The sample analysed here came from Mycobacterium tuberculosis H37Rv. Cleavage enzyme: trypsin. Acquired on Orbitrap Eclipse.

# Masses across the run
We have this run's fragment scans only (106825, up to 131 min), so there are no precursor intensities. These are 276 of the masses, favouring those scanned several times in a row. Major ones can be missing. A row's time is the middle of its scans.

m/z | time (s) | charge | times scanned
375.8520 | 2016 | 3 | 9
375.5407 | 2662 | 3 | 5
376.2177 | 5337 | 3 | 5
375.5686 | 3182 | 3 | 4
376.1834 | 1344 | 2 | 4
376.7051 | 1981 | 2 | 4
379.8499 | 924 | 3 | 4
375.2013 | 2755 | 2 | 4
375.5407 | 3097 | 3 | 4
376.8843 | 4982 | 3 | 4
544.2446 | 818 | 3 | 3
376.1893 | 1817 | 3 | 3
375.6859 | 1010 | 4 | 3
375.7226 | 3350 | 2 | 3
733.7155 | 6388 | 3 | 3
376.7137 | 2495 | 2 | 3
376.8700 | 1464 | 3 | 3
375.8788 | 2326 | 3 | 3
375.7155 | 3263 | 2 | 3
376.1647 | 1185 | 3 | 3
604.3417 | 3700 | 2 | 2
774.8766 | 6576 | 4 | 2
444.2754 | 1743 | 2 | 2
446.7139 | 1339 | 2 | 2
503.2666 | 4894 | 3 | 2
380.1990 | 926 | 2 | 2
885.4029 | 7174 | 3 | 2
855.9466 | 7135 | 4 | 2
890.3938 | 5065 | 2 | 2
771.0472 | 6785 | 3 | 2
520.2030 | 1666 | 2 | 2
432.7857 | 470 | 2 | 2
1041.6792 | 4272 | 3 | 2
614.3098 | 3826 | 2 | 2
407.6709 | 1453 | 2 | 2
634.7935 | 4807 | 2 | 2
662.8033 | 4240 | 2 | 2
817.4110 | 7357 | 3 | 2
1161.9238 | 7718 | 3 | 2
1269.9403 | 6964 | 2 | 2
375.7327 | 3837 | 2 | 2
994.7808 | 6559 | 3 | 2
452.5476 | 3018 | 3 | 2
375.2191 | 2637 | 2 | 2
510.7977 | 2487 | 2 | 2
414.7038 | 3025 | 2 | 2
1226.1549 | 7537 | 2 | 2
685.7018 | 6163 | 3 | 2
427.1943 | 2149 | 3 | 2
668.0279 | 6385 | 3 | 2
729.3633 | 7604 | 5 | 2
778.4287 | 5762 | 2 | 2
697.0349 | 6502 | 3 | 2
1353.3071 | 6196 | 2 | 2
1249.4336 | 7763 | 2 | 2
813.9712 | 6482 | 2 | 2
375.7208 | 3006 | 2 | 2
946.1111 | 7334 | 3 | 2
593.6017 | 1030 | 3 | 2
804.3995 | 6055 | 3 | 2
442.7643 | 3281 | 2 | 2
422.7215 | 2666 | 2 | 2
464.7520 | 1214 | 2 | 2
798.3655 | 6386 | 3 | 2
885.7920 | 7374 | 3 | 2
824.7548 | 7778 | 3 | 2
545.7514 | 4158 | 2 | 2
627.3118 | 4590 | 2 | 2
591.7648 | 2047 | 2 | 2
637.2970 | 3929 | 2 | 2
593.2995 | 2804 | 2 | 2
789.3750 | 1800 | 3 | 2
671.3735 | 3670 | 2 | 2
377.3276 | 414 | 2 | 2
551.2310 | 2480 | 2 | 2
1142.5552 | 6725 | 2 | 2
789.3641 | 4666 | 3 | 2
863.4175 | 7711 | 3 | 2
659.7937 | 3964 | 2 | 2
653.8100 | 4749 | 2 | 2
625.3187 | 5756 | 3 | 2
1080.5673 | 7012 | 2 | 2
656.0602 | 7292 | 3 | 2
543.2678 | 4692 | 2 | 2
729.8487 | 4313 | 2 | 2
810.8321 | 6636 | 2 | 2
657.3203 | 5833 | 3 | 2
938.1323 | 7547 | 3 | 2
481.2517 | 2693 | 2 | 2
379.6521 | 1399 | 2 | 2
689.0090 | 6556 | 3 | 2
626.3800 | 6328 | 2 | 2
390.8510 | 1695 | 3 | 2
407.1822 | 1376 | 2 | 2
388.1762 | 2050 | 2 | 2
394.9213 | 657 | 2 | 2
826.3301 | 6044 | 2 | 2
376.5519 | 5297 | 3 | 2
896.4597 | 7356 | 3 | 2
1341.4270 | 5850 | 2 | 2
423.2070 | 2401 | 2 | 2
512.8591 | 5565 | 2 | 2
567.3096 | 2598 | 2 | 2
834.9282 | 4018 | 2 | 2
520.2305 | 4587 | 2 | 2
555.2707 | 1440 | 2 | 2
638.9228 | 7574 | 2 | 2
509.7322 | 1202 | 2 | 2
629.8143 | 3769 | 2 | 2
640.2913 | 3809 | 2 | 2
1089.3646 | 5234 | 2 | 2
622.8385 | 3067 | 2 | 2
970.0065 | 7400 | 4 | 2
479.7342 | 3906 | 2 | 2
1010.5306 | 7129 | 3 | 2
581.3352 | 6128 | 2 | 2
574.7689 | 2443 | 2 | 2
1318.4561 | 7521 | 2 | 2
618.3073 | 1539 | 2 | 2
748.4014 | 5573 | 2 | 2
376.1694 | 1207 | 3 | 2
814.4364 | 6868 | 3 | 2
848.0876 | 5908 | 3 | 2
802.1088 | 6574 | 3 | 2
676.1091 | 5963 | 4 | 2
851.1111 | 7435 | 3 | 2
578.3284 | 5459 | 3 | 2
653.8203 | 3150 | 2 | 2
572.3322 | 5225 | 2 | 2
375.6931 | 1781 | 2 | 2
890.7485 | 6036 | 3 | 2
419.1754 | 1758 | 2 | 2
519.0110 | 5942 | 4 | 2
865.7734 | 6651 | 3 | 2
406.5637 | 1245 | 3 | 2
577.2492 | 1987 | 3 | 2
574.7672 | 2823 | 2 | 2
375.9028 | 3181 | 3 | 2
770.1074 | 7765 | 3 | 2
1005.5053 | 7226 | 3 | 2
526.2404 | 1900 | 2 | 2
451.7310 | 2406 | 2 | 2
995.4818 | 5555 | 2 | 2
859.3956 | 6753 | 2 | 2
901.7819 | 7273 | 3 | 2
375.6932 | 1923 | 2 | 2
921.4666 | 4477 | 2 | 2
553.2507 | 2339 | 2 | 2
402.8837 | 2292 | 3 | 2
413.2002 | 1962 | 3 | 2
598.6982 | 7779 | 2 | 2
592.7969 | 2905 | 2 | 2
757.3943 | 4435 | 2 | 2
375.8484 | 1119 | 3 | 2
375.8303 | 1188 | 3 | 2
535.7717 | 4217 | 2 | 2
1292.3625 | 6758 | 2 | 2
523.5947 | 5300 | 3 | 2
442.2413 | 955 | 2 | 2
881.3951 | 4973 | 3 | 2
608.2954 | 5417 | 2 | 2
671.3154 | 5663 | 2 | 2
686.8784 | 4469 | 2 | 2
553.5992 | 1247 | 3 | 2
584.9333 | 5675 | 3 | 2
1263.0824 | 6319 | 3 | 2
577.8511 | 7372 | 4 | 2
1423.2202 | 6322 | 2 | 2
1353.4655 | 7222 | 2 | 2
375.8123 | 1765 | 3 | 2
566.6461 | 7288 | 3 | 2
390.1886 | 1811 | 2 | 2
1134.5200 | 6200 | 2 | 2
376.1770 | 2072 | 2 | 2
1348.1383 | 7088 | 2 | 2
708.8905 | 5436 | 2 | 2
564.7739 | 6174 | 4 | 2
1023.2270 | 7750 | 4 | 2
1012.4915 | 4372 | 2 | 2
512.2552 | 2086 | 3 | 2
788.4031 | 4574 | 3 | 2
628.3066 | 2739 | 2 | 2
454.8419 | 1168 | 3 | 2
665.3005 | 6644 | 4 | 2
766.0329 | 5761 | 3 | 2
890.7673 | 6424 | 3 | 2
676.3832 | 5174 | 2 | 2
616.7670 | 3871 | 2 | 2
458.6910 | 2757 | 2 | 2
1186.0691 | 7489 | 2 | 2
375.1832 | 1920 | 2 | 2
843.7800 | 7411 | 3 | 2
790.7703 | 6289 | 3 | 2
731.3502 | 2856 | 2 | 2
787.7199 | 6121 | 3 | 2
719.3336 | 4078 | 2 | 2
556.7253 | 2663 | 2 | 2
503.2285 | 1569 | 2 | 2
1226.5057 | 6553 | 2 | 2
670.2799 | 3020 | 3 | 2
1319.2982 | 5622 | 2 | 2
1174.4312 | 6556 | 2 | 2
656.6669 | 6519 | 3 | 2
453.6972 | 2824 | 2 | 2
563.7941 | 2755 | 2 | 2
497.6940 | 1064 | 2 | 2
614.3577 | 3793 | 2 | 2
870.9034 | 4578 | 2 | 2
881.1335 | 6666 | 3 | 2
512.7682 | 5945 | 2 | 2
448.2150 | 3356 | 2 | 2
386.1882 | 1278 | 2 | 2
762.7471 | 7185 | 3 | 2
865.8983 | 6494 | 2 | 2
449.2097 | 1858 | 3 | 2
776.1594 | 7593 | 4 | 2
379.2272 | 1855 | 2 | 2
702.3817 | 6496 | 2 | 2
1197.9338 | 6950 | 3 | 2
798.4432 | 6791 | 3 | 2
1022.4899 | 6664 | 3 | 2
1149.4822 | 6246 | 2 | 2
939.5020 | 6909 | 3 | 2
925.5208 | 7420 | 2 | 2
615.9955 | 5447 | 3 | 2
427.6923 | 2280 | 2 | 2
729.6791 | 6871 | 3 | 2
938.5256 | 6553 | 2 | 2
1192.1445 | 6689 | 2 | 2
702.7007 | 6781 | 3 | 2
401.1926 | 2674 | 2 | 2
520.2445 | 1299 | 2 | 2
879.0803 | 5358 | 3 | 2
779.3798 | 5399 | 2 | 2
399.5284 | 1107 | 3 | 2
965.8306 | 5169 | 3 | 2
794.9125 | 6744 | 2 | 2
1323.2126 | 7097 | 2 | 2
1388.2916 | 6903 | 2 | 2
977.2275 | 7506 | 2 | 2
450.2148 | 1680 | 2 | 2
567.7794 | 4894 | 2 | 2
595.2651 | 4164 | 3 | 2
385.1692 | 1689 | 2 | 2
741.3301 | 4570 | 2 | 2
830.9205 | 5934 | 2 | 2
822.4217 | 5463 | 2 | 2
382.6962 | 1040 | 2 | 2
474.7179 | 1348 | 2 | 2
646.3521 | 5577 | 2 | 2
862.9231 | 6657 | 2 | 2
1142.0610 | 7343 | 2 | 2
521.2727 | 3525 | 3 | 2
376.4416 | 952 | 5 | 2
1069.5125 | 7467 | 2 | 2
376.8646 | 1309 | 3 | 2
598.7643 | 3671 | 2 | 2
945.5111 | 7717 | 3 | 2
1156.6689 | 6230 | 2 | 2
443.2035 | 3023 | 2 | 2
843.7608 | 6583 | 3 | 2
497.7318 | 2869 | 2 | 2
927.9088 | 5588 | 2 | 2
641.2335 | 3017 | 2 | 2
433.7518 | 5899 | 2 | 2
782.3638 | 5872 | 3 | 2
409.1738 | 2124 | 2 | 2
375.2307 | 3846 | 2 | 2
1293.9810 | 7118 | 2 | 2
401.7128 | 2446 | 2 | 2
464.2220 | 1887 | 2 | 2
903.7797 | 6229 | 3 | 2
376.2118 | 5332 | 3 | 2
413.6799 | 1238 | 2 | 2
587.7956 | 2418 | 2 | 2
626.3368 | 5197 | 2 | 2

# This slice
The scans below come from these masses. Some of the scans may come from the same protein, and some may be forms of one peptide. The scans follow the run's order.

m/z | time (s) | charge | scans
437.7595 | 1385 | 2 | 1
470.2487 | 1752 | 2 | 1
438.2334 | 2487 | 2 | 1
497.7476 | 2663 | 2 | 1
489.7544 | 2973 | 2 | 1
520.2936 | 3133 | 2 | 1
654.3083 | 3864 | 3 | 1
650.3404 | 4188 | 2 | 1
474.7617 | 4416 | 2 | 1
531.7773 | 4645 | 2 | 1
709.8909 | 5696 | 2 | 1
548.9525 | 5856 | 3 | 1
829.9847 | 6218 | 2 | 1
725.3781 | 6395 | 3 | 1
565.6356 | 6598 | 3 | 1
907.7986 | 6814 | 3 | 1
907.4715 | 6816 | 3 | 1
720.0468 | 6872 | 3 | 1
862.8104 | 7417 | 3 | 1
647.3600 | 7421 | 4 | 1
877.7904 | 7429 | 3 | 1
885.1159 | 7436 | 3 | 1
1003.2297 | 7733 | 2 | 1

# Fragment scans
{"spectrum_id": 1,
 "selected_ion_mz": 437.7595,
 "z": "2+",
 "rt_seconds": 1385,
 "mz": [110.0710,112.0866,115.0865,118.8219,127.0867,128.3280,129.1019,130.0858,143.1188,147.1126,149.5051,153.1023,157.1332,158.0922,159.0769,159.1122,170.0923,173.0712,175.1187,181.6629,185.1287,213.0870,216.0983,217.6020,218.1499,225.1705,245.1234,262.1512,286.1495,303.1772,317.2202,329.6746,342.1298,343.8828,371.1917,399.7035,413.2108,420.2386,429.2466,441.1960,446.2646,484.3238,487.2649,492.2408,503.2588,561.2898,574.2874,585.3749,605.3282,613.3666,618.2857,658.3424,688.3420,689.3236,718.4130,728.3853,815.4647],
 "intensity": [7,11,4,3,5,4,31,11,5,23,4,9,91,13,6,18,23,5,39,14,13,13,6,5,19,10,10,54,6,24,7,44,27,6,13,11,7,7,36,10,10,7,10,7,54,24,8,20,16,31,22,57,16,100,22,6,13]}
Candidate sequences:
#1 RIITESR (very strong, 99%)
Explained peaks:
- y1, 175.1187
- y2, 262.1512
- y4, 492.2408
- y5, 605.3282
- y6, 718.4130
- b4, 484.3238
- b5, 613.3666
- y1-NH3, 158.0922
- y2-NH3, 245.1234
- a5, 585.3749
- prec-NH3²⁺, 429.2466
- imm R-NH3, 112.0866
Likely interfering peptide: GGTPDEVAK, 2+, precursor 437.22. Ions: y1 147.1126, b3 216.0983, y2 218.1499, y3 317.2202, y5 561.2898, y6 658.3424

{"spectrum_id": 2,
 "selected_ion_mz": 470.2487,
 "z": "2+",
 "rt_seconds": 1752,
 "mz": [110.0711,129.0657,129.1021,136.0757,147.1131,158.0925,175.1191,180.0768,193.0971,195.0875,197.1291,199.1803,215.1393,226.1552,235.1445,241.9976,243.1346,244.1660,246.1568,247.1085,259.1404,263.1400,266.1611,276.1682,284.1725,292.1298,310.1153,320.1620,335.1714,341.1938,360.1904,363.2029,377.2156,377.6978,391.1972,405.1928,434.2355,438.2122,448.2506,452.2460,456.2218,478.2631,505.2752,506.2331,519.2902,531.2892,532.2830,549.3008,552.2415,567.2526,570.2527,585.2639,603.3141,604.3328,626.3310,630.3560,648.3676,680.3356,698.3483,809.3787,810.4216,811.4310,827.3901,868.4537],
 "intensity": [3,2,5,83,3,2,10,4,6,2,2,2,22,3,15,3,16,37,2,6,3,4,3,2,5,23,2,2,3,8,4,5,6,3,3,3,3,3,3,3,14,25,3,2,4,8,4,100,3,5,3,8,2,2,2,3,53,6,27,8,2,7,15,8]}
Candidate sequences:
#1 AGYVATTTR (very strong, 99%)
Explained peaks:
- y1, 175.1191
- y2, 276.1682
- y3, 377.2156
- y4, 478.2631
- y5, 549.3008
- y6, 648.3676
- y7, 811.4310
- y8, 868.4537
- b2, 129.0657
- b3, 292.1298
- b4, 391.1972
- y1-NH3, 158.0925
- y2-NH3, 259.1404
- y3-NH3, 360.1904
- y5-H2O, 531.2892
- y6-H2O, 630.3560
- a4, 363.2029
- int YV-CO, 235.1445
- int YV, 263.1400
- int GYV, 320.1620
- imm Y, 136.0757

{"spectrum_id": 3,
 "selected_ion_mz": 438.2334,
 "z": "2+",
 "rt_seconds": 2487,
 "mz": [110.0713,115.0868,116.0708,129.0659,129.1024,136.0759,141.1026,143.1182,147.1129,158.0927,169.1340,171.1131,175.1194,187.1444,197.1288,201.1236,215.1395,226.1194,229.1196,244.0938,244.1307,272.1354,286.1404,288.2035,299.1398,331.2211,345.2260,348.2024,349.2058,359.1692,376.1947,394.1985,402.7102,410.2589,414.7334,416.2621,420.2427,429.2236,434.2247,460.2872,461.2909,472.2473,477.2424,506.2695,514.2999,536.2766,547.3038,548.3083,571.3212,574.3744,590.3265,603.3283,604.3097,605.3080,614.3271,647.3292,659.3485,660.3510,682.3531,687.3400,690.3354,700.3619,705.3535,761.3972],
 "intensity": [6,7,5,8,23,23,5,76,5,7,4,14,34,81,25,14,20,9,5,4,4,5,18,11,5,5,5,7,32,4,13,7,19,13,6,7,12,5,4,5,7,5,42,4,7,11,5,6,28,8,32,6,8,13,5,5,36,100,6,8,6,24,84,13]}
Candidate sequences:
#1 GIDLTSNR (very strong, 99%)
Explained peaks:
- y1, 175.1194
- y3, 376.1947
- y4, 477.2424
- y5, 590.3265
- y6, 705.3535
- b2, 171.1131
- b3, 286.1404
- y1-NH3, 158.0927
- y2-NH3, 272.1354
- y3-NH3, 359.1692
- y6-H2O, 687.3400
- a2, 143.1182
- prec-H2O²⁺, 429.2236

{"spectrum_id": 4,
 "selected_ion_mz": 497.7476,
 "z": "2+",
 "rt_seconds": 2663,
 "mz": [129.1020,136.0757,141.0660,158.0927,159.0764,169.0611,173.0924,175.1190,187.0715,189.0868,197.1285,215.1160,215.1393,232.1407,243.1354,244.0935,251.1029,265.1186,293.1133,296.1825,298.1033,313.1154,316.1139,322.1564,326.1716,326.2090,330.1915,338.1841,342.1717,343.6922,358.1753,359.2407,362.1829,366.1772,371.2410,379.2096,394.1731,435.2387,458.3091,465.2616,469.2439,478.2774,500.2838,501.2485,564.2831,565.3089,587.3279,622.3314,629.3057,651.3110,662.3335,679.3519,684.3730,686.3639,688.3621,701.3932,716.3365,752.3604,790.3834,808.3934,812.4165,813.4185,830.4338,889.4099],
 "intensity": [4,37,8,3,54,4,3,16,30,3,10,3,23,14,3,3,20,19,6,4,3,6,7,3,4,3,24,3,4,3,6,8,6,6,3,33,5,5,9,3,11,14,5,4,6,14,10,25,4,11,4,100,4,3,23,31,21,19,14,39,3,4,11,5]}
Candidate sequences:
#1 EITSELM[+15.9949]R (strong, 90%)
Explained peaks:
- y1, 175.1190
- y2, 322.1564
- y3, 435.2387
- y4, 564.2831
- y5, 651.3110
- y6, 752.3604
- b2, 243.1354
- y1-NH3, 158.0927
- y3-CH4SO, 371.2410
- y4-CH4SO, 500.2838
- y6-CH4SO, 688.3621
- b3-H2O, 326.1716
- a2, 215.1393
Likely interfering peptide: DAEGGSVFGR, 2+, precursor 497.73. Ions: b2 187.0715, y2 232.1407, b3 316.1139, y3 379.2096, y4 478.2774, y5 565.3089, y6 622.3314, y7 679.3519, y8 808.3934

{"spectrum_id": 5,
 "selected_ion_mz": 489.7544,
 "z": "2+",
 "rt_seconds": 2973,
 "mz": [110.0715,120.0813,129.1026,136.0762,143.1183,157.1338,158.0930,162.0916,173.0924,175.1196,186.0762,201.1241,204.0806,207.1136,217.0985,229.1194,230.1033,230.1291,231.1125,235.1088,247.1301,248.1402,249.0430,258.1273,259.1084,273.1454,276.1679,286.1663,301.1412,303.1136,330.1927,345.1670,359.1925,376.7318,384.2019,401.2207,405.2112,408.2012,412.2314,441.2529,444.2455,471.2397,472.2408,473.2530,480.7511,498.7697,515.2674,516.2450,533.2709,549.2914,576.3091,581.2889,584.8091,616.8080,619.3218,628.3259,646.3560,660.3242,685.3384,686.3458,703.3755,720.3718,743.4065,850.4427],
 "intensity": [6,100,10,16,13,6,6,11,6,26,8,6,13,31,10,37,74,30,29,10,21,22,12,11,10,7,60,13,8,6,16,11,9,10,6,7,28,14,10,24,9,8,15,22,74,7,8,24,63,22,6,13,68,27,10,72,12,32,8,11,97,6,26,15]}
Candidate sequences:
#1 QFGLQETR (very strong, 99%)
Explained peaks:
- y1, 175.1196
- y2, 276.1679
- y3, 405.2112
- y4, 533.2709
- y5, 646.3560
- y6, 703.3755
- y7, 850.4427
- y1-NH3, 158.0930
- y4-NH3, 516.2450
- y6-NH3, 686.3458
- b2-H2O, 258.1273
- b2-NH3, 259.1084
- b6-H2O, 685.3384
- a2, 248.1402
- prec-H2O²⁺, 480.7511
- int LQET, 472.2408
- imm F, 120.0813

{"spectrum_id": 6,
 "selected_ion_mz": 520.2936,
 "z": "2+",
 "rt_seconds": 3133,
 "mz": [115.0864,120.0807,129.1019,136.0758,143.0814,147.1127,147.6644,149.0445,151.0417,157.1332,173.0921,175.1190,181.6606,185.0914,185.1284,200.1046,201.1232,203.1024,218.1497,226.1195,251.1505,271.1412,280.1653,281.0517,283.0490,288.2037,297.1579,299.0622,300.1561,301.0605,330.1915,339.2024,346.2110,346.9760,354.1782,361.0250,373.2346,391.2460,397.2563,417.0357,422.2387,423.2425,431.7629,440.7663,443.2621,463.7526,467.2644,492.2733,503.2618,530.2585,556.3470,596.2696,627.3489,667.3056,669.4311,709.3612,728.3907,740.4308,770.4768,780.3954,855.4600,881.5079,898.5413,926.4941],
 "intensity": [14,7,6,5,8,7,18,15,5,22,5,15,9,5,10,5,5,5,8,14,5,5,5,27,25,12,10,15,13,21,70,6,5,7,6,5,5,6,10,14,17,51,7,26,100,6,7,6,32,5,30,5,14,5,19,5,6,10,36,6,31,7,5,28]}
Candidate sequences:
#1 IADLTEHLK (very strong, 99%)
Explained peaks:
- y1, 147.1127
- y3, 397.2563
- y5, 627.3489
- y6, 740.4308
- y7, 855.4600
- y8, 926.4941
- y8²⁺, 463.7526
- b2, 185.1284
- b3, 300.1561
- b7, 780.3954
- y1-H2O, 129.1019
- a2, 157.1332
Likely interfering peptide: AAQTLLPQAK, 2+, precursor 520.81. Ions: b2 143.0814, y2 218.1497, b3 271.1412, y3 346.2110, y4 443.2621, y5 556.3470, y6 669.4311, y7 770.4768, y8 898.5413

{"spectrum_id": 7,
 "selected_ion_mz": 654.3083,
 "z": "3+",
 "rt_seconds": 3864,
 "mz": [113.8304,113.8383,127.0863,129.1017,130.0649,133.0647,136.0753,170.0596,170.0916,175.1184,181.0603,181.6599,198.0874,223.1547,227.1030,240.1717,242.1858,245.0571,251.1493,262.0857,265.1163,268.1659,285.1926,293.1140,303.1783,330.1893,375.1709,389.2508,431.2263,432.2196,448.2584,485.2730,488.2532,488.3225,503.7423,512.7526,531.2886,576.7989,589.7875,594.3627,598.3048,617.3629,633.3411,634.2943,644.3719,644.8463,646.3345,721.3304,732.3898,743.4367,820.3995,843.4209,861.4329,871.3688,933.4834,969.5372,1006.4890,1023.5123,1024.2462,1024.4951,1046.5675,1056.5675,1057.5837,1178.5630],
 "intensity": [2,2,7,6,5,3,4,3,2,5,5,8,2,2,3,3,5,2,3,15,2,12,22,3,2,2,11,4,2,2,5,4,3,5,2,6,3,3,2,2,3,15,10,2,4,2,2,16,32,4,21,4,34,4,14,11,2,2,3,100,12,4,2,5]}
Candidate sequences:
#1 SSESDAANTEPEVLVEQR (strong, 90%)
Explained peaks:
- y1, 175.1184
- y2, 303.1783
- y3, 432.2196
- y4, 531.2886
- y5, 644.3719
- y6, 743.4367
- y8, 969.5372
- y8²⁺, 485.2730
- y15-H2O²⁺, 820.3995
Likely interfering peptide: NM[+15.9949]LLVSEC[+57.0215]VAR, 2+, precursor 654.33. Ions: b2 262.0857, b3 375.1709, b4 488.2532, y5 634.2943, y6 721.3304, y8 933.4834, y9 1046.5675

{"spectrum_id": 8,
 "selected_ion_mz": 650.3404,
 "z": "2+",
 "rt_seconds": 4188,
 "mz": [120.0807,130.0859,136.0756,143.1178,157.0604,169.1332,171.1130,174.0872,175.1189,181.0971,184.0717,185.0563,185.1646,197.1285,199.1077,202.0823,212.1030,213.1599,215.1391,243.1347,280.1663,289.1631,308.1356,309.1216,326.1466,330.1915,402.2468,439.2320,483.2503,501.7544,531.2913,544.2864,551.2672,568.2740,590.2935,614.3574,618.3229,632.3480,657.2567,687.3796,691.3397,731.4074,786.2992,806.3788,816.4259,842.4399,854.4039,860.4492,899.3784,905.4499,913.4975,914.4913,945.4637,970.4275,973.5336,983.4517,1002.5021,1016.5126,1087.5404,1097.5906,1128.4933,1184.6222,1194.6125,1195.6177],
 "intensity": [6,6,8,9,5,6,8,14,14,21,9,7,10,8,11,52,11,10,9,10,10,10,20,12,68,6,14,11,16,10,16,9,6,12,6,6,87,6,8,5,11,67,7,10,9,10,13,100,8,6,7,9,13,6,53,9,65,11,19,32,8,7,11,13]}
Candidate sequences:
#1 PTVPVFDGGTGPR (very strong, 99%)
Explained peaks:
- y1, 175.1189
- y6, 544.2864
- y8, 806.3788
- y9, 905.4499
- y10, 1002.5021
- y10²⁺, 501.7544
- b2, 199.1077
- b2-H2O, 181.0971
- b3-H2O, 280.1663
- a2, 171.1130
- imm F, 120.0807

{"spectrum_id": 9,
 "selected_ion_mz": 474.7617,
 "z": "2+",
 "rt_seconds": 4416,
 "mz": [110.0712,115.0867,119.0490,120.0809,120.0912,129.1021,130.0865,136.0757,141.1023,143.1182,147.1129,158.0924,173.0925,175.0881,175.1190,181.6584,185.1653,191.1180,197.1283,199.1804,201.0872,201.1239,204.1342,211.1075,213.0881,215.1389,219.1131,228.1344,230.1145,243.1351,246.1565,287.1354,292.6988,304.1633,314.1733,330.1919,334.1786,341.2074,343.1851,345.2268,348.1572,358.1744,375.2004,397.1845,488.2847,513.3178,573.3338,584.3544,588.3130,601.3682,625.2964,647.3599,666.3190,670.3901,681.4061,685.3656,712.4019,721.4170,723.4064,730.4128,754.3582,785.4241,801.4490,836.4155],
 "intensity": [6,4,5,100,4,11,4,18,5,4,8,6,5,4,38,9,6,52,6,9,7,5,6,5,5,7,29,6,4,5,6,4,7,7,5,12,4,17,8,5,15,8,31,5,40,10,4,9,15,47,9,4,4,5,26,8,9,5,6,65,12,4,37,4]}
Candidate sequences:
#1 FAELLAER (very strong, 99%)
Explained peaks:
- y1, 175.1190
- y2, 304.1633
- y3, 375.2004
- y4, 488.2847
- y5, 601.3682
- y6, 730.4128
- y7, 801.4490
- b2, 219.1131
- b3, 348.1572
- y1-NH3, 158.0924
- y2-NH3, 287.1354
- y3-NH3, 358.1744
- y6-H2O, 712.4019
- a2, 191.1180
- int AE-CO, 173.0925
- int AE, 201.0872
- int EL-CO, 215.1389
- int EL, 243.1351
- int AEL, 314.1733
- imm F, 120.0809

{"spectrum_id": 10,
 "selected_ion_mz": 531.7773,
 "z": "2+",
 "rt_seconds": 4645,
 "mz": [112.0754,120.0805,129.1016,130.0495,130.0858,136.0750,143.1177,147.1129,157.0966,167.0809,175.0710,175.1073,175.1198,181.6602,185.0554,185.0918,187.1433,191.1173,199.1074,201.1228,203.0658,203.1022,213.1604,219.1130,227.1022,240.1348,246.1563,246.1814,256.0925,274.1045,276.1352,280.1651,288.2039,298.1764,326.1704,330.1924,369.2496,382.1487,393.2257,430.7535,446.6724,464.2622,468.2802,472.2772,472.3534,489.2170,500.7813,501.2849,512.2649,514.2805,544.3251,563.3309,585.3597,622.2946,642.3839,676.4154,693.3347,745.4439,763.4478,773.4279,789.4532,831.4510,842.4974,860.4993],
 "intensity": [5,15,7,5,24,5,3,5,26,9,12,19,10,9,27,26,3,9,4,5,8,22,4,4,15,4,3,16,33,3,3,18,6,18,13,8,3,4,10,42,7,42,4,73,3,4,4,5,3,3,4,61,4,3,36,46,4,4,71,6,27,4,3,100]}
Candidate sequences:
#1 DSAFGIPEVK (very strong, 99%)
Explained peaks:
- y1, 147.1129
- y2, 246.1814
- y4, 472.2772
- y5, 585.3597
- y6, 642.3839
- y7, 789.4532
- y8, 860.4993
- y8²⁺, 430.7535
- b2, 203.0658
- b3, 274.1045
- y1-H2O, 129.1016
- y1-NH3, 130.0858
- b2-H2O, 185.0554
- b3-H2O, 256.0925
- a2, 175.0710
- int AF-CO, 191.1173
- int PE-CO, 199.1074
- int AF, 219.1130
- int PE, 227.1022
- int AFG, 276.1352
- int PEV, 326.1704
- imm F, 120.0805
Likely interfering peptide: TTPSIVAFAR, 2+, precursor 531.80. Ions: y1 175.1198, b2 203.1022, y2 246.1563, y3 393.2257, y4 464.2622, y5 563.3309, y6 676.4154, y7 763.4478

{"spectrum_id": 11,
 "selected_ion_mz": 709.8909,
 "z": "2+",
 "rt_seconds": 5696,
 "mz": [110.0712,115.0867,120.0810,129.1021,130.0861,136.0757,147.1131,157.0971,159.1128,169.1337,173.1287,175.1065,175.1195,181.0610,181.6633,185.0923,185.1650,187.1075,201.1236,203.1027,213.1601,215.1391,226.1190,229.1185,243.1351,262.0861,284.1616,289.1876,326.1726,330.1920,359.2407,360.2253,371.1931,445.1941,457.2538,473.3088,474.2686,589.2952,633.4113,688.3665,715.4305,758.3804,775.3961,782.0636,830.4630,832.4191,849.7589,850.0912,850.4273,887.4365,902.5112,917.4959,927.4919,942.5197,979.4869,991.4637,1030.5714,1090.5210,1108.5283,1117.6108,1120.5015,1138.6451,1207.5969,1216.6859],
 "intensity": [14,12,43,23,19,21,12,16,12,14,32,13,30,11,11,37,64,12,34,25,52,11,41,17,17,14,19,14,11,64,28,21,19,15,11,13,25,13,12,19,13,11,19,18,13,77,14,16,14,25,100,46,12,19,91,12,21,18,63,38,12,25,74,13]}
Candidate sequences:
#1 TTVSISDEILAAAK (very strong, 99%)
Explained peaks:
- y1, 147.1131
- y3, 289.1876
- y4, 360.2253
- y5, 473.3088
- y7, 715.4305
- y8, 830.4630
- y9, 917.4959
- y10, 1030.5714
- y11, 1117.6108
- y12, 1216.6859
- b2, 203.1027
- y1-H2O, 129.1021
- y1-NH3, 130.0861
- y2-NH3, 201.1236
- b2-H2O, 185.0923
- b3-H2O, 284.1616
- b4-H2O, 371.1931
- a2, 175.1065
- int ISDE, 445.1941
Likely interfering peptide: IVVEFGSVDDLAR, 2+, precursor 710.38. Ions: y1 175.1195, b2 213.1601, y3 359.2407, y4 474.2686, y5 589.2952, y6 688.3665, y7 775.3961, y8 832.4191, y9 979.4869, y10 1108.5283, y11 1207.5969

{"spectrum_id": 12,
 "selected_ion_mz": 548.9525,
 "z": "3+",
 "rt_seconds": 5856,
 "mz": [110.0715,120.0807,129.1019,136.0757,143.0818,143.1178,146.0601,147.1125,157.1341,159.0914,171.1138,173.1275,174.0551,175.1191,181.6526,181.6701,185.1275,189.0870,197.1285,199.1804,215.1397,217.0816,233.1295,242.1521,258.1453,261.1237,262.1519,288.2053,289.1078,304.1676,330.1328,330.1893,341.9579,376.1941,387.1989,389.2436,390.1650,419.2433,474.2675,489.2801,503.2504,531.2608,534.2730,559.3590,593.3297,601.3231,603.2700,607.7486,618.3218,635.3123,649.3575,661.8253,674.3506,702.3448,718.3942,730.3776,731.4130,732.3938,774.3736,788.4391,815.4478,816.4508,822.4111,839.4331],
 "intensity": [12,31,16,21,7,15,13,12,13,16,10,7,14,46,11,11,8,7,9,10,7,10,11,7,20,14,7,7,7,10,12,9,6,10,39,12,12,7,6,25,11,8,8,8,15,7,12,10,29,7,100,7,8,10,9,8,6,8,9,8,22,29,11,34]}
Candidate sequences:
#1 ALSEVLDEGLELNSR (very strong, 99%)
Explained peaks:
- y1, 175.1191
- y2, 262.1519
- y3, 376.1941
- y4, 489.2801
- y5, 618.3218
- y6, 731.4130
- y7, 788.4391
- b2, 185.1275
- a2, 157.1341

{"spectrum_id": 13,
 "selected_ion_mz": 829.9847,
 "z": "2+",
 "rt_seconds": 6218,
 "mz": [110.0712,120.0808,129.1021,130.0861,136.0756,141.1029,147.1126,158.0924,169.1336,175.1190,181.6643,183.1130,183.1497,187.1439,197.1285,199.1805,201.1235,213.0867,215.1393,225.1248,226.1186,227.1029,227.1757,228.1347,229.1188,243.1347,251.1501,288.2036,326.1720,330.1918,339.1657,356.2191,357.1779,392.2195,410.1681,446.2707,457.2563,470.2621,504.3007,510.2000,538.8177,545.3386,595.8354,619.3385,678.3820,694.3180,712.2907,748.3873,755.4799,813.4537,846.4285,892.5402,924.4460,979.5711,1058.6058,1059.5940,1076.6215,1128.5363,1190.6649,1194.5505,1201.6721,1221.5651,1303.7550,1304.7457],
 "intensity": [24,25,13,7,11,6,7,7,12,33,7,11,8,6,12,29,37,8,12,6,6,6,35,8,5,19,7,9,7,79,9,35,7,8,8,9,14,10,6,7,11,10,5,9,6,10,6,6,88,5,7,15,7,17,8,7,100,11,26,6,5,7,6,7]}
Candidate sequences:
#1 ILELNPSHPLVTGLR (very strong, 99%)
Explained peaks:
- y1, 175.1190
- y2, 288.2036
- y4, 446.2707
- y5, 545.3386
- y7, 755.4799
- y8, 892.5402
- y9, 979.5711
- y10, 1076.6215
- y10²⁺, 538.8177
- y11, 1190.6649
- y11²⁺, 595.8354
- y12, 1303.7550
- b2, 227.1757
- b3, 356.2191
- y1-NH3, 158.0924
- y10-H2O, 1058.6058
- y10-NH3, 1059.5940
- a2, 199.1805
- int VT-H2O, 183.1130
- int VT, 201.1235
- int LE-CO, 215.1393
- int LE-H2O, 225.1248
- int LN, 228.1347
- int LE, 243.1347
- int ELN-H2O, 339.1657
- int ELN, 357.1779
- int LELN, 470.2621
- imm H, 110.0712

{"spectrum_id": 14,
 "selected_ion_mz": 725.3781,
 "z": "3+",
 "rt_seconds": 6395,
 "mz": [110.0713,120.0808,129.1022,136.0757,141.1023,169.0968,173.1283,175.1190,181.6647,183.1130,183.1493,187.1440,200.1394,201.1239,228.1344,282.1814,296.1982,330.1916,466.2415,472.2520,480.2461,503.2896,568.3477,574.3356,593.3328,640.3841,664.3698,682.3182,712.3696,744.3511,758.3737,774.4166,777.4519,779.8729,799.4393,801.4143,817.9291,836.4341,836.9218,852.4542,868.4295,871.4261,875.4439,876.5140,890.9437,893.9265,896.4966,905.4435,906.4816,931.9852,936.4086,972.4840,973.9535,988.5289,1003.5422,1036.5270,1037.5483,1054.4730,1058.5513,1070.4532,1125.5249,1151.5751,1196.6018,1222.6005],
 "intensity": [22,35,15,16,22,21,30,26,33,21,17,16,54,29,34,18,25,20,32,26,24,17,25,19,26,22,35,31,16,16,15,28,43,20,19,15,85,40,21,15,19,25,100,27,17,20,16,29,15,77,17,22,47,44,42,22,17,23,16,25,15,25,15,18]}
Candidate sequences:
#1 IPYAIAM[+15.9949]ELALTGDNLPAER (strong, 90%)
Explained peaks:
- y1, 175.1190
- y4, 472.2520
- y8, 871.4261
- b8, 905.4435
- a2, 183.1493
- imm Y, 136.0757

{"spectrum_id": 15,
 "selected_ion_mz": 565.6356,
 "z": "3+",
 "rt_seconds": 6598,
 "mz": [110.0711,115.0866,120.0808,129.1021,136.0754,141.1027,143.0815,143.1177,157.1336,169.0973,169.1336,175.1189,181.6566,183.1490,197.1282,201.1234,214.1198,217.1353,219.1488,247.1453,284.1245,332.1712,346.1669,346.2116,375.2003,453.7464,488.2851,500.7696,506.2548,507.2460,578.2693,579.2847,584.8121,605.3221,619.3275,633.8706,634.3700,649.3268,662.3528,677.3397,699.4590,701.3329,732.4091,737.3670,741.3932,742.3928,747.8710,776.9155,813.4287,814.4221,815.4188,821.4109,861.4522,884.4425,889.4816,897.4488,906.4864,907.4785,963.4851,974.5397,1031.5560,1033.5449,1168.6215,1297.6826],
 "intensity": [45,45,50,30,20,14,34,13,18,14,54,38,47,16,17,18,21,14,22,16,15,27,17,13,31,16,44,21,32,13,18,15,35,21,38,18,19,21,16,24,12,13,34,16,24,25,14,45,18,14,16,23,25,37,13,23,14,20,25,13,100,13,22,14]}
Candidate sequences:
#1 AAAAIEHGIELMLAER (very strong, 99%)
Explained peaks:
- y1, 175.1189
- y3, 375.2003
- y4, 488.2851
- y5, 619.3275
- y6, 732.4091
- y7, 861.4522
- y8, 974.5397
- y9, 1031.5560
- y10, 1168.6215
- y10²⁺, 584.8121
- y11, 1297.6826
- y11²⁺, 649.3268
- y13²⁺, 741.3932
- y14²⁺, 776.9155
- b2, 143.0815
- b3, 214.1198
- b10, 963.4851
- a2, 115.0866
- imm H, 110.0711

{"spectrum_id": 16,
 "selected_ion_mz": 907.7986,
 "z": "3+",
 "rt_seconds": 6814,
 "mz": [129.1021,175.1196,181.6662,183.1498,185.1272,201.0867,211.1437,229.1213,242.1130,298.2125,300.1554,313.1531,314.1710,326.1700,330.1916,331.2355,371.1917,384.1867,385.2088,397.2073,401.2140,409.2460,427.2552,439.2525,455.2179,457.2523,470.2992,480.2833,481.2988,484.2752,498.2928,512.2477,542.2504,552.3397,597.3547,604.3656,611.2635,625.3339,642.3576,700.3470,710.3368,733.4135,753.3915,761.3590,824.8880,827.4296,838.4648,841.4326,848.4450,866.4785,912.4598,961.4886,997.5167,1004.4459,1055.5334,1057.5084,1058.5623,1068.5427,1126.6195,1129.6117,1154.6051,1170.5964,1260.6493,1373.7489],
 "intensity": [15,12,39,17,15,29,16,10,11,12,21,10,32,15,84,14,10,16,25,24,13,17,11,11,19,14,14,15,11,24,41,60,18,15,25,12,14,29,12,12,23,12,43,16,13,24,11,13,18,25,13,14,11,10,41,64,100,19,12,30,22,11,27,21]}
Candidate sequences:
#1 RVEDVLDVEVPLADLPAQAEAWER picked at isotope +1 (strong, 85%)
#2 another sequence or form (very weak, 15%)
Explained peaks:
- y1, 175.1196
- y6, 761.3590
- y9, 1057.5084
- y10, 1170.5964
- b7, 827.4296
- b9, 1055.5334
- b10, 1154.6051
- b4-NH3²⁺, 242.1130
- a10, 1126.6195

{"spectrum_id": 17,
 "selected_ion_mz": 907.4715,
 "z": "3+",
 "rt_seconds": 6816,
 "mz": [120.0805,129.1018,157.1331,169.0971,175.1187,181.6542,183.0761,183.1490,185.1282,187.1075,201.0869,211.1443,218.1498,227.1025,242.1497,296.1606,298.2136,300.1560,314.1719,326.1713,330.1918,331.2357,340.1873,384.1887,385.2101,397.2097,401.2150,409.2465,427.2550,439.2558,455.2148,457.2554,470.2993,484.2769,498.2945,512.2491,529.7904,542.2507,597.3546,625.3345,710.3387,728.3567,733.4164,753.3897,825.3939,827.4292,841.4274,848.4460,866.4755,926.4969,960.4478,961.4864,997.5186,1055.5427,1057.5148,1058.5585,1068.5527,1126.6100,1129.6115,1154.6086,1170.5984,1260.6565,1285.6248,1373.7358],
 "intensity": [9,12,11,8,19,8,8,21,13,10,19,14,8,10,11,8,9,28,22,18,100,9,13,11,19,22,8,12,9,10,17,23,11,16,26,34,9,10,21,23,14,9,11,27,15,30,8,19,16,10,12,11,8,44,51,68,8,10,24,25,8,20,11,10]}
Candidate sequences:
#1 RVEDVLDVEVPLADLPAQAEAWER (strong, 90%)
Explained peaks:
- y1, 175.1187
- y8, 960.4478
- y9, 1057.5148
- y10, 1170.5984
- y11, 1285.6248
- b5²⁺, 300.1560
- b7, 827.4292
- b8, 926.4969
- b9, 1055.5427
- b10, 1154.6086
- b2-NH3²⁺, 120.0805
- a10, 1126.6100
- int EVP, 326.1713
- int PLAD, 397.2097
- int EVPL, 439.2558
Likely interfering peptide: EALLAVPGSAAQIQLMAPLDESSVIAK, 3+, precursor 908.16. Ions: b2 201.0869, y2 218.1498, b3 314.1719, y3 331.2357, b4 427.2550, b5 498.2945, y7 733.4164, y11 1129.6115, y12 1260.6565, y13 1373.7358

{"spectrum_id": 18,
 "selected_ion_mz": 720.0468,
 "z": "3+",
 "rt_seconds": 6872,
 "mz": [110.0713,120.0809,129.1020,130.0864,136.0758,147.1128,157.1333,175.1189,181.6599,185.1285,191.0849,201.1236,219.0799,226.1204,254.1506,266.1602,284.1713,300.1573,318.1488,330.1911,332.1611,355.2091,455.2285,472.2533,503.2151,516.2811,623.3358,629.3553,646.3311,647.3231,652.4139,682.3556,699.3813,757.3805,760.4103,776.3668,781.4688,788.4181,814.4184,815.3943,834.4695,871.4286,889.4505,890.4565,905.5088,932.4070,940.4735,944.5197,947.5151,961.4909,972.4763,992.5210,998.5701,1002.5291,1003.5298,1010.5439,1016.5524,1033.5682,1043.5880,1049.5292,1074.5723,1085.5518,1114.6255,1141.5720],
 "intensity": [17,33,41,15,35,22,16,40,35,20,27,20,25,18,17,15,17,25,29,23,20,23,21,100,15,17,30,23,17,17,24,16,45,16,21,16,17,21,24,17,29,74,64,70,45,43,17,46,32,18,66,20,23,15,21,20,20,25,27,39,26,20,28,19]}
Compared with scan 14, the neutral mass is about 15.99 Da lighter. Shared peaks include scan 14's y1, y4 and y8. Moved by the same mass: that scan's b8 to 889.4505.
Candidate sequences:
#1 IPYAIAMELALTGDNLPAER (very strong, 99%)
Explained peaks:
- y1, 175.1189
- y4, 472.2533
- y6, 699.3813
- y7, 814.4184
- y8, 871.4286
- y9, 972.4763
- y10, 1085.5518
- b7, 760.4103
- b8, 889.4505
- b9, 1002.5291
- y4-NH3, 455.2285
- y5-H2O²⁺, 284.1713
- y6-NH3, 682.3556
- int PYA, 332.1611
- int PYAIA, 516.2811
- int PYAIAM, 647.3231
- imm Y, 136.0758
- b8 isotope, 890.4565
Likely interfering peptide: M[+15.9949]AVEADLADLAVYEALLAHK, 3+, precursor 720.37. Ions: y1 147.1128, b2 219.0799, b3 318.1488, y3 355.2091, y6 652.4139, b9 932.4070, y8 944.5197, y9 1043.5880, y10 1114.6255

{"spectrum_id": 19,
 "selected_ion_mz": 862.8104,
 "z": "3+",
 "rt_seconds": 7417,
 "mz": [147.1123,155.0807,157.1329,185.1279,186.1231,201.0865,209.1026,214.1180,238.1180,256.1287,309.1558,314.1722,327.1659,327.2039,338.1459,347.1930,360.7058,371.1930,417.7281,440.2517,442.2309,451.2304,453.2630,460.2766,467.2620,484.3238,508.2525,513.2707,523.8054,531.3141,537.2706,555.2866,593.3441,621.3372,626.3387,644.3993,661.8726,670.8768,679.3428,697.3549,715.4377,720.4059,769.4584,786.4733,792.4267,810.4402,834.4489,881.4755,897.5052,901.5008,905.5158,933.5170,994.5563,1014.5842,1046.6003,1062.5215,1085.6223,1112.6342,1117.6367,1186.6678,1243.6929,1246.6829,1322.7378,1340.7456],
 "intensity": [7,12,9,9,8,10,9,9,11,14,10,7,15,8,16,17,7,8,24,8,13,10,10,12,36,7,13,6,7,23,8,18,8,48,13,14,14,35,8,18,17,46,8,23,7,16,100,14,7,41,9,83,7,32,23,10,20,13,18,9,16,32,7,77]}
Candidate sequences:
#1 AHELGLVNVLAEPGTALDAAIALAEK (very strong, 99%)
Explained peaks:
- y1, 147.1123
- y3, 347.1930
- y4, 460.2766
- y5, 531.3141
- y6, 644.3993
- y7, 715.4377
- y8, 786.4733
- y9, 901.5008
- y10, 1014.5842
- y11, 1085.6223
- y12, 1186.6678
- y13, 1243.6929
- y14, 1340.7456
- y14²⁺, 670.8768
- b2, 209.1026
- b3, 338.1459
- b4, 451.2304
- b5, 508.2525
- b6, 621.3372
- b7, 720.4059
- b7²⁺, 360.7058
- b8, 834.4489
- b8²⁺, 417.7281
- b9, 933.5170
- b9²⁺, 467.2620
- b10, 1046.6003
- b10²⁺, 523.8054
- b11, 1117.6367
- b12, 1246.6829
- y14-H2O, 1322.7378
- y14-H2O²⁺, 661.8726
- a6, 593.3441
- a9, 905.5158
- int PG, 155.0807
- int LA-CO, 157.1329
- int LA, 185.1279
- int VN-CO, 186.1231
- int AE, 201.0865
- int VN, 214.1180
- int PGT-H2O, 238.1180
- int PGT, 256.1287
- int LAE, 314.1722
- int PGTA, 327.1659
- int LVN, 327.2039
- int PGTAL, 440.2517
Likely interfering peptide: EQIAATAAISAGDQSIGDLIAEAMDK, 3+, precursor 863.76. Ions: b3 371.1930, b4 442.2309, b5 513.2707, y10 1062.5215

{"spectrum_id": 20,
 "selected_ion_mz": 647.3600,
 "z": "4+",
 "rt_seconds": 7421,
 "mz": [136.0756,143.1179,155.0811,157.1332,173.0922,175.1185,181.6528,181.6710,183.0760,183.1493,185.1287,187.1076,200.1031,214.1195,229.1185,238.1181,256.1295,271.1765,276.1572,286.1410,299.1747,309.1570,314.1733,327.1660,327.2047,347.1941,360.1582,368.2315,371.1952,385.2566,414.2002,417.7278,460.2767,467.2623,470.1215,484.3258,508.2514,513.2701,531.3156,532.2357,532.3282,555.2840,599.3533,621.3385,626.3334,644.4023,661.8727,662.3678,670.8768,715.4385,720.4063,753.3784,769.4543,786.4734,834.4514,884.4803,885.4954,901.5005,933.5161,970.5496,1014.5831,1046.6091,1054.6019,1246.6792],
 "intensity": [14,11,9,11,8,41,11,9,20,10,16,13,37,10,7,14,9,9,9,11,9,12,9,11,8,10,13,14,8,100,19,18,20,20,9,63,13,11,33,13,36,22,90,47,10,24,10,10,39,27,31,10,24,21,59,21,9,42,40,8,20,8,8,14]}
Same neutral mass as scan 19, at another charge and at about the same time. The peaks in common include scan 19's y4, y5, y6, y7, y8, y9, y10 and y14²⁺.
Candidate sequences:
#1 AHELGLVNVLAEPGTALDAAIALAEK (very strong, 99%)
Explained peaks:
- y2, 276.1572
- y3, 347.1941
- y4, 460.2767
- y5, 531.3156
- y6, 644.4023
- y7, 715.4385
- y8, 786.4734
- y9, 901.5005
- y10, 1014.5831
- y14²⁺, 670.8768
- b5, 508.2514
- b6, 621.3385
- b7, 720.4063
- b8, 834.4514
- b8²⁺, 417.7278
- b9, 933.5161
- b9²⁺, 467.2623
- b10, 1046.6091
- b12, 1246.6792
- y8-NH3, 769.4543
- y9-NH3, 884.4803
- y14-H2O²⁺, 661.8727
- y14-NH3²⁺, 662.3678
- int PG, 155.0811
- int LA-CO, 157.1332
- int TA, 173.0922
- int LA, 185.1287
- int VN, 214.1195
- int LD, 229.1185
- int PGT-H2O, 238.1181
- int PGT, 256.1295
- int LAE, 314.1733
- int PGTA, 327.1660
- int LVN, 327.2047
- int ALDA, 371.1952

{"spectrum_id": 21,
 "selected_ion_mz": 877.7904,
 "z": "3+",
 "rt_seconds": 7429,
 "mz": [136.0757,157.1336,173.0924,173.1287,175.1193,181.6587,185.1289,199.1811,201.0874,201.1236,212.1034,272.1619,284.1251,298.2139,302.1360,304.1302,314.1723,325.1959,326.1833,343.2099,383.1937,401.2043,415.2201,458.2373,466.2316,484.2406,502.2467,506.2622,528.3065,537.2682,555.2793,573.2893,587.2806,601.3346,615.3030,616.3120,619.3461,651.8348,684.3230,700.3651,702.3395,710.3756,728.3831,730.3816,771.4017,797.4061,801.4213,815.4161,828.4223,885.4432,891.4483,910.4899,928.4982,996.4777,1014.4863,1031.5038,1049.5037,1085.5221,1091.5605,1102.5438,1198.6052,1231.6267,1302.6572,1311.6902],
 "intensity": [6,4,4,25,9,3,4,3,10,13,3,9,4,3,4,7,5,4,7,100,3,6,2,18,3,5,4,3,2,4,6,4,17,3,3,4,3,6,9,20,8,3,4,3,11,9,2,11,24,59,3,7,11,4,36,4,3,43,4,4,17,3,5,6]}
Candidate sequences:
#1 SLAETAELLYGTALLAEGGALEDPAR (very strong, 99%)
Explained peaks:
- y1, 175.1193
- y3, 343.2099
- y4, 458.2373
- y5, 587.2806
- y6, 700.3651
- y7, 771.4017
- y8, 828.4223
- y9, 885.4432
- y10, 1014.4863
- y11, 1085.5221
- y12, 1198.6052
- y13, 1311.6902
- b2, 201.1236
- b3, 272.1619
- b4, 401.2043
- b5, 502.2467
- b6, 573.2893
- b7, 702.3395
- b8, 815.4161
- b9, 928.4982
- b10, 1091.5605
- y3-NH3, 326.1833
- y10-H2O, 996.4777
- b4-H2O, 383.1937
- b5-H2O, 484.2406
- b6-H2O, 555.2793
- b7-H2O, 684.3230
- b8-H2O, 797.4061
- b9-H2O, 910.4899
- b12-H2O, 1231.6267
- b13-H2O, 1302.6572
- a2, 173.1287
- int LA-CO, 157.1336
- int TA, 173.0924
- int LA, 185.1289
- int AE, 201.0874
- int DPA, 284.1251
- int ALL, 298.2139
- int AET, 302.1360
- int LAE, 314.1723
- int LAET, 415.2201
- imm Y, 136.0757

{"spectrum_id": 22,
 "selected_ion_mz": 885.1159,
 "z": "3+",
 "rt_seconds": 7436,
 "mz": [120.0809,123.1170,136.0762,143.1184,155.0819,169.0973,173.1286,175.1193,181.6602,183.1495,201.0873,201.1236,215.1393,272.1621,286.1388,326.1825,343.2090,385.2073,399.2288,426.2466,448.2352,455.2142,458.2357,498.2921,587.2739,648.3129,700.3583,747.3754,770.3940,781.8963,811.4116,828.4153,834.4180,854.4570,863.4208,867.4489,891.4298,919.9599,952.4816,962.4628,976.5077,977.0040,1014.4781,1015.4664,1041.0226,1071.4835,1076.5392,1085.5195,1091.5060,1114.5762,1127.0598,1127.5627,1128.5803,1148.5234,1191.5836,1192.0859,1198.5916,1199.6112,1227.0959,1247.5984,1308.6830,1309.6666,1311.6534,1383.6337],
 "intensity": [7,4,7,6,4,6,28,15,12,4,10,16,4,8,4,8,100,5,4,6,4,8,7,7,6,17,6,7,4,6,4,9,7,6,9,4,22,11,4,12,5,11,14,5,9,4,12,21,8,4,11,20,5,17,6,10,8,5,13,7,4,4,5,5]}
Candidate sequences: unknown

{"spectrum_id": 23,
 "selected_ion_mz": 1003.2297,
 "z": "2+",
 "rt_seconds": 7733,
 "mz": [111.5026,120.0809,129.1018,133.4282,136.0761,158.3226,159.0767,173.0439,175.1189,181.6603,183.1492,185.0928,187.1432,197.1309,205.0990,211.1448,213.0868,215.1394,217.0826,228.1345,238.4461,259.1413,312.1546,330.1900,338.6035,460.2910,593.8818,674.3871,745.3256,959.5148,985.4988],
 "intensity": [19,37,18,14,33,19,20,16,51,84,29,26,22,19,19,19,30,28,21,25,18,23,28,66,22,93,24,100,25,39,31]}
Candidate sequences: no reliable match

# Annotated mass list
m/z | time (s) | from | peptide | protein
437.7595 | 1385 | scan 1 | RIITESR | echA1
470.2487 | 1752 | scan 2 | AGYVATTTR | Probable transcriptional regulatory protein (O53151)
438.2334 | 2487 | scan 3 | GIDLTSNR | vapB31
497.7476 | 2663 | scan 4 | EITSELM[+15.9949]R | Probable membrane protein (O53962)
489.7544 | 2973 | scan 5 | QFGLQETR | PAC2 family protein (O33260)
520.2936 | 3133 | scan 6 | IADLTEHLK | rpsO
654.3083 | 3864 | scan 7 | SSESDAANTEPEVLVEQR | echA1
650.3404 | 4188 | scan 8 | PTVPVFDGGTGPR | vapB31
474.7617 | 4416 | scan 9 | FAELLAER | htpG
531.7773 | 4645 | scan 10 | DSAFGIPEVK | echA1
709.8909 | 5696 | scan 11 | TTVSISDEILAAAK | vapB31
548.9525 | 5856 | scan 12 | ALSEVLDEGLELNSR | vapB31
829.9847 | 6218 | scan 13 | ILELNPSHPLVTGLR | htpG
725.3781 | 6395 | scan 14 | IPYAIAM[+15.9949]ELALTGDNLPAER | echA1
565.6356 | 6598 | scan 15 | AAAAIEHGIELMLAER | Probable membrane protein (O53962)
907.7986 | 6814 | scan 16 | RVEDVLDVEVPLADLPAQAEAWER picked at isotope +1 | PAC2 family protein (O33260)
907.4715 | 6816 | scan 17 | RVEDVLDVEVPLADLPAQAEAWER | PAC2 family protein (O33260)
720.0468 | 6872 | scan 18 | IPYAIAMELALTGDNLPAER | echA1
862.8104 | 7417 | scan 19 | AHELGLVNVLAEPGTALDAAIALAEK | echA1
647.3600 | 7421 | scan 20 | AHELGLVNVLAEPGTALDAAIALAEK | echA1
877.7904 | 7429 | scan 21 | SLAETAELLYGTALLAEGGALEDPAR | htpG
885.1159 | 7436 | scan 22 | unknown | -
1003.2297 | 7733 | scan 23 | unknown | -

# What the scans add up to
- Scans 1, 7, 10, 14, 18, 19 and 20: 5 peptides of Enoyl-CoA hydratase EchA19 (echA1, P96404). These scans cover residues 2-19, 129-138, 155-200 and 214-220 of its 262 residues.
- Scans 3, 8, 11 and 12: 4 peptides of Antitoxin VapB31 (vapB31, O53811). These scans cover residues 3-16, 48-60 and 62-84 of its 85 residues.
- Scans 4 and 15: 2 peptides of Probable membrane protein (Rv1920, O53962). These scans cover residues 117-124 and 255-270 of its 287 residues.
- Scans 5, 16 and 17: 2 peptides of PAC2 family protein (Rv2125, O33260). These scans cover residues 156-163 and 211-234 of its 292 residues.
- Scans 9, 13 and 21: 3 peptides of Chaperone protein HtpG (htpG, P9WMJ7). These scans cover residues 582-596 and 609-642 of its 647 residues.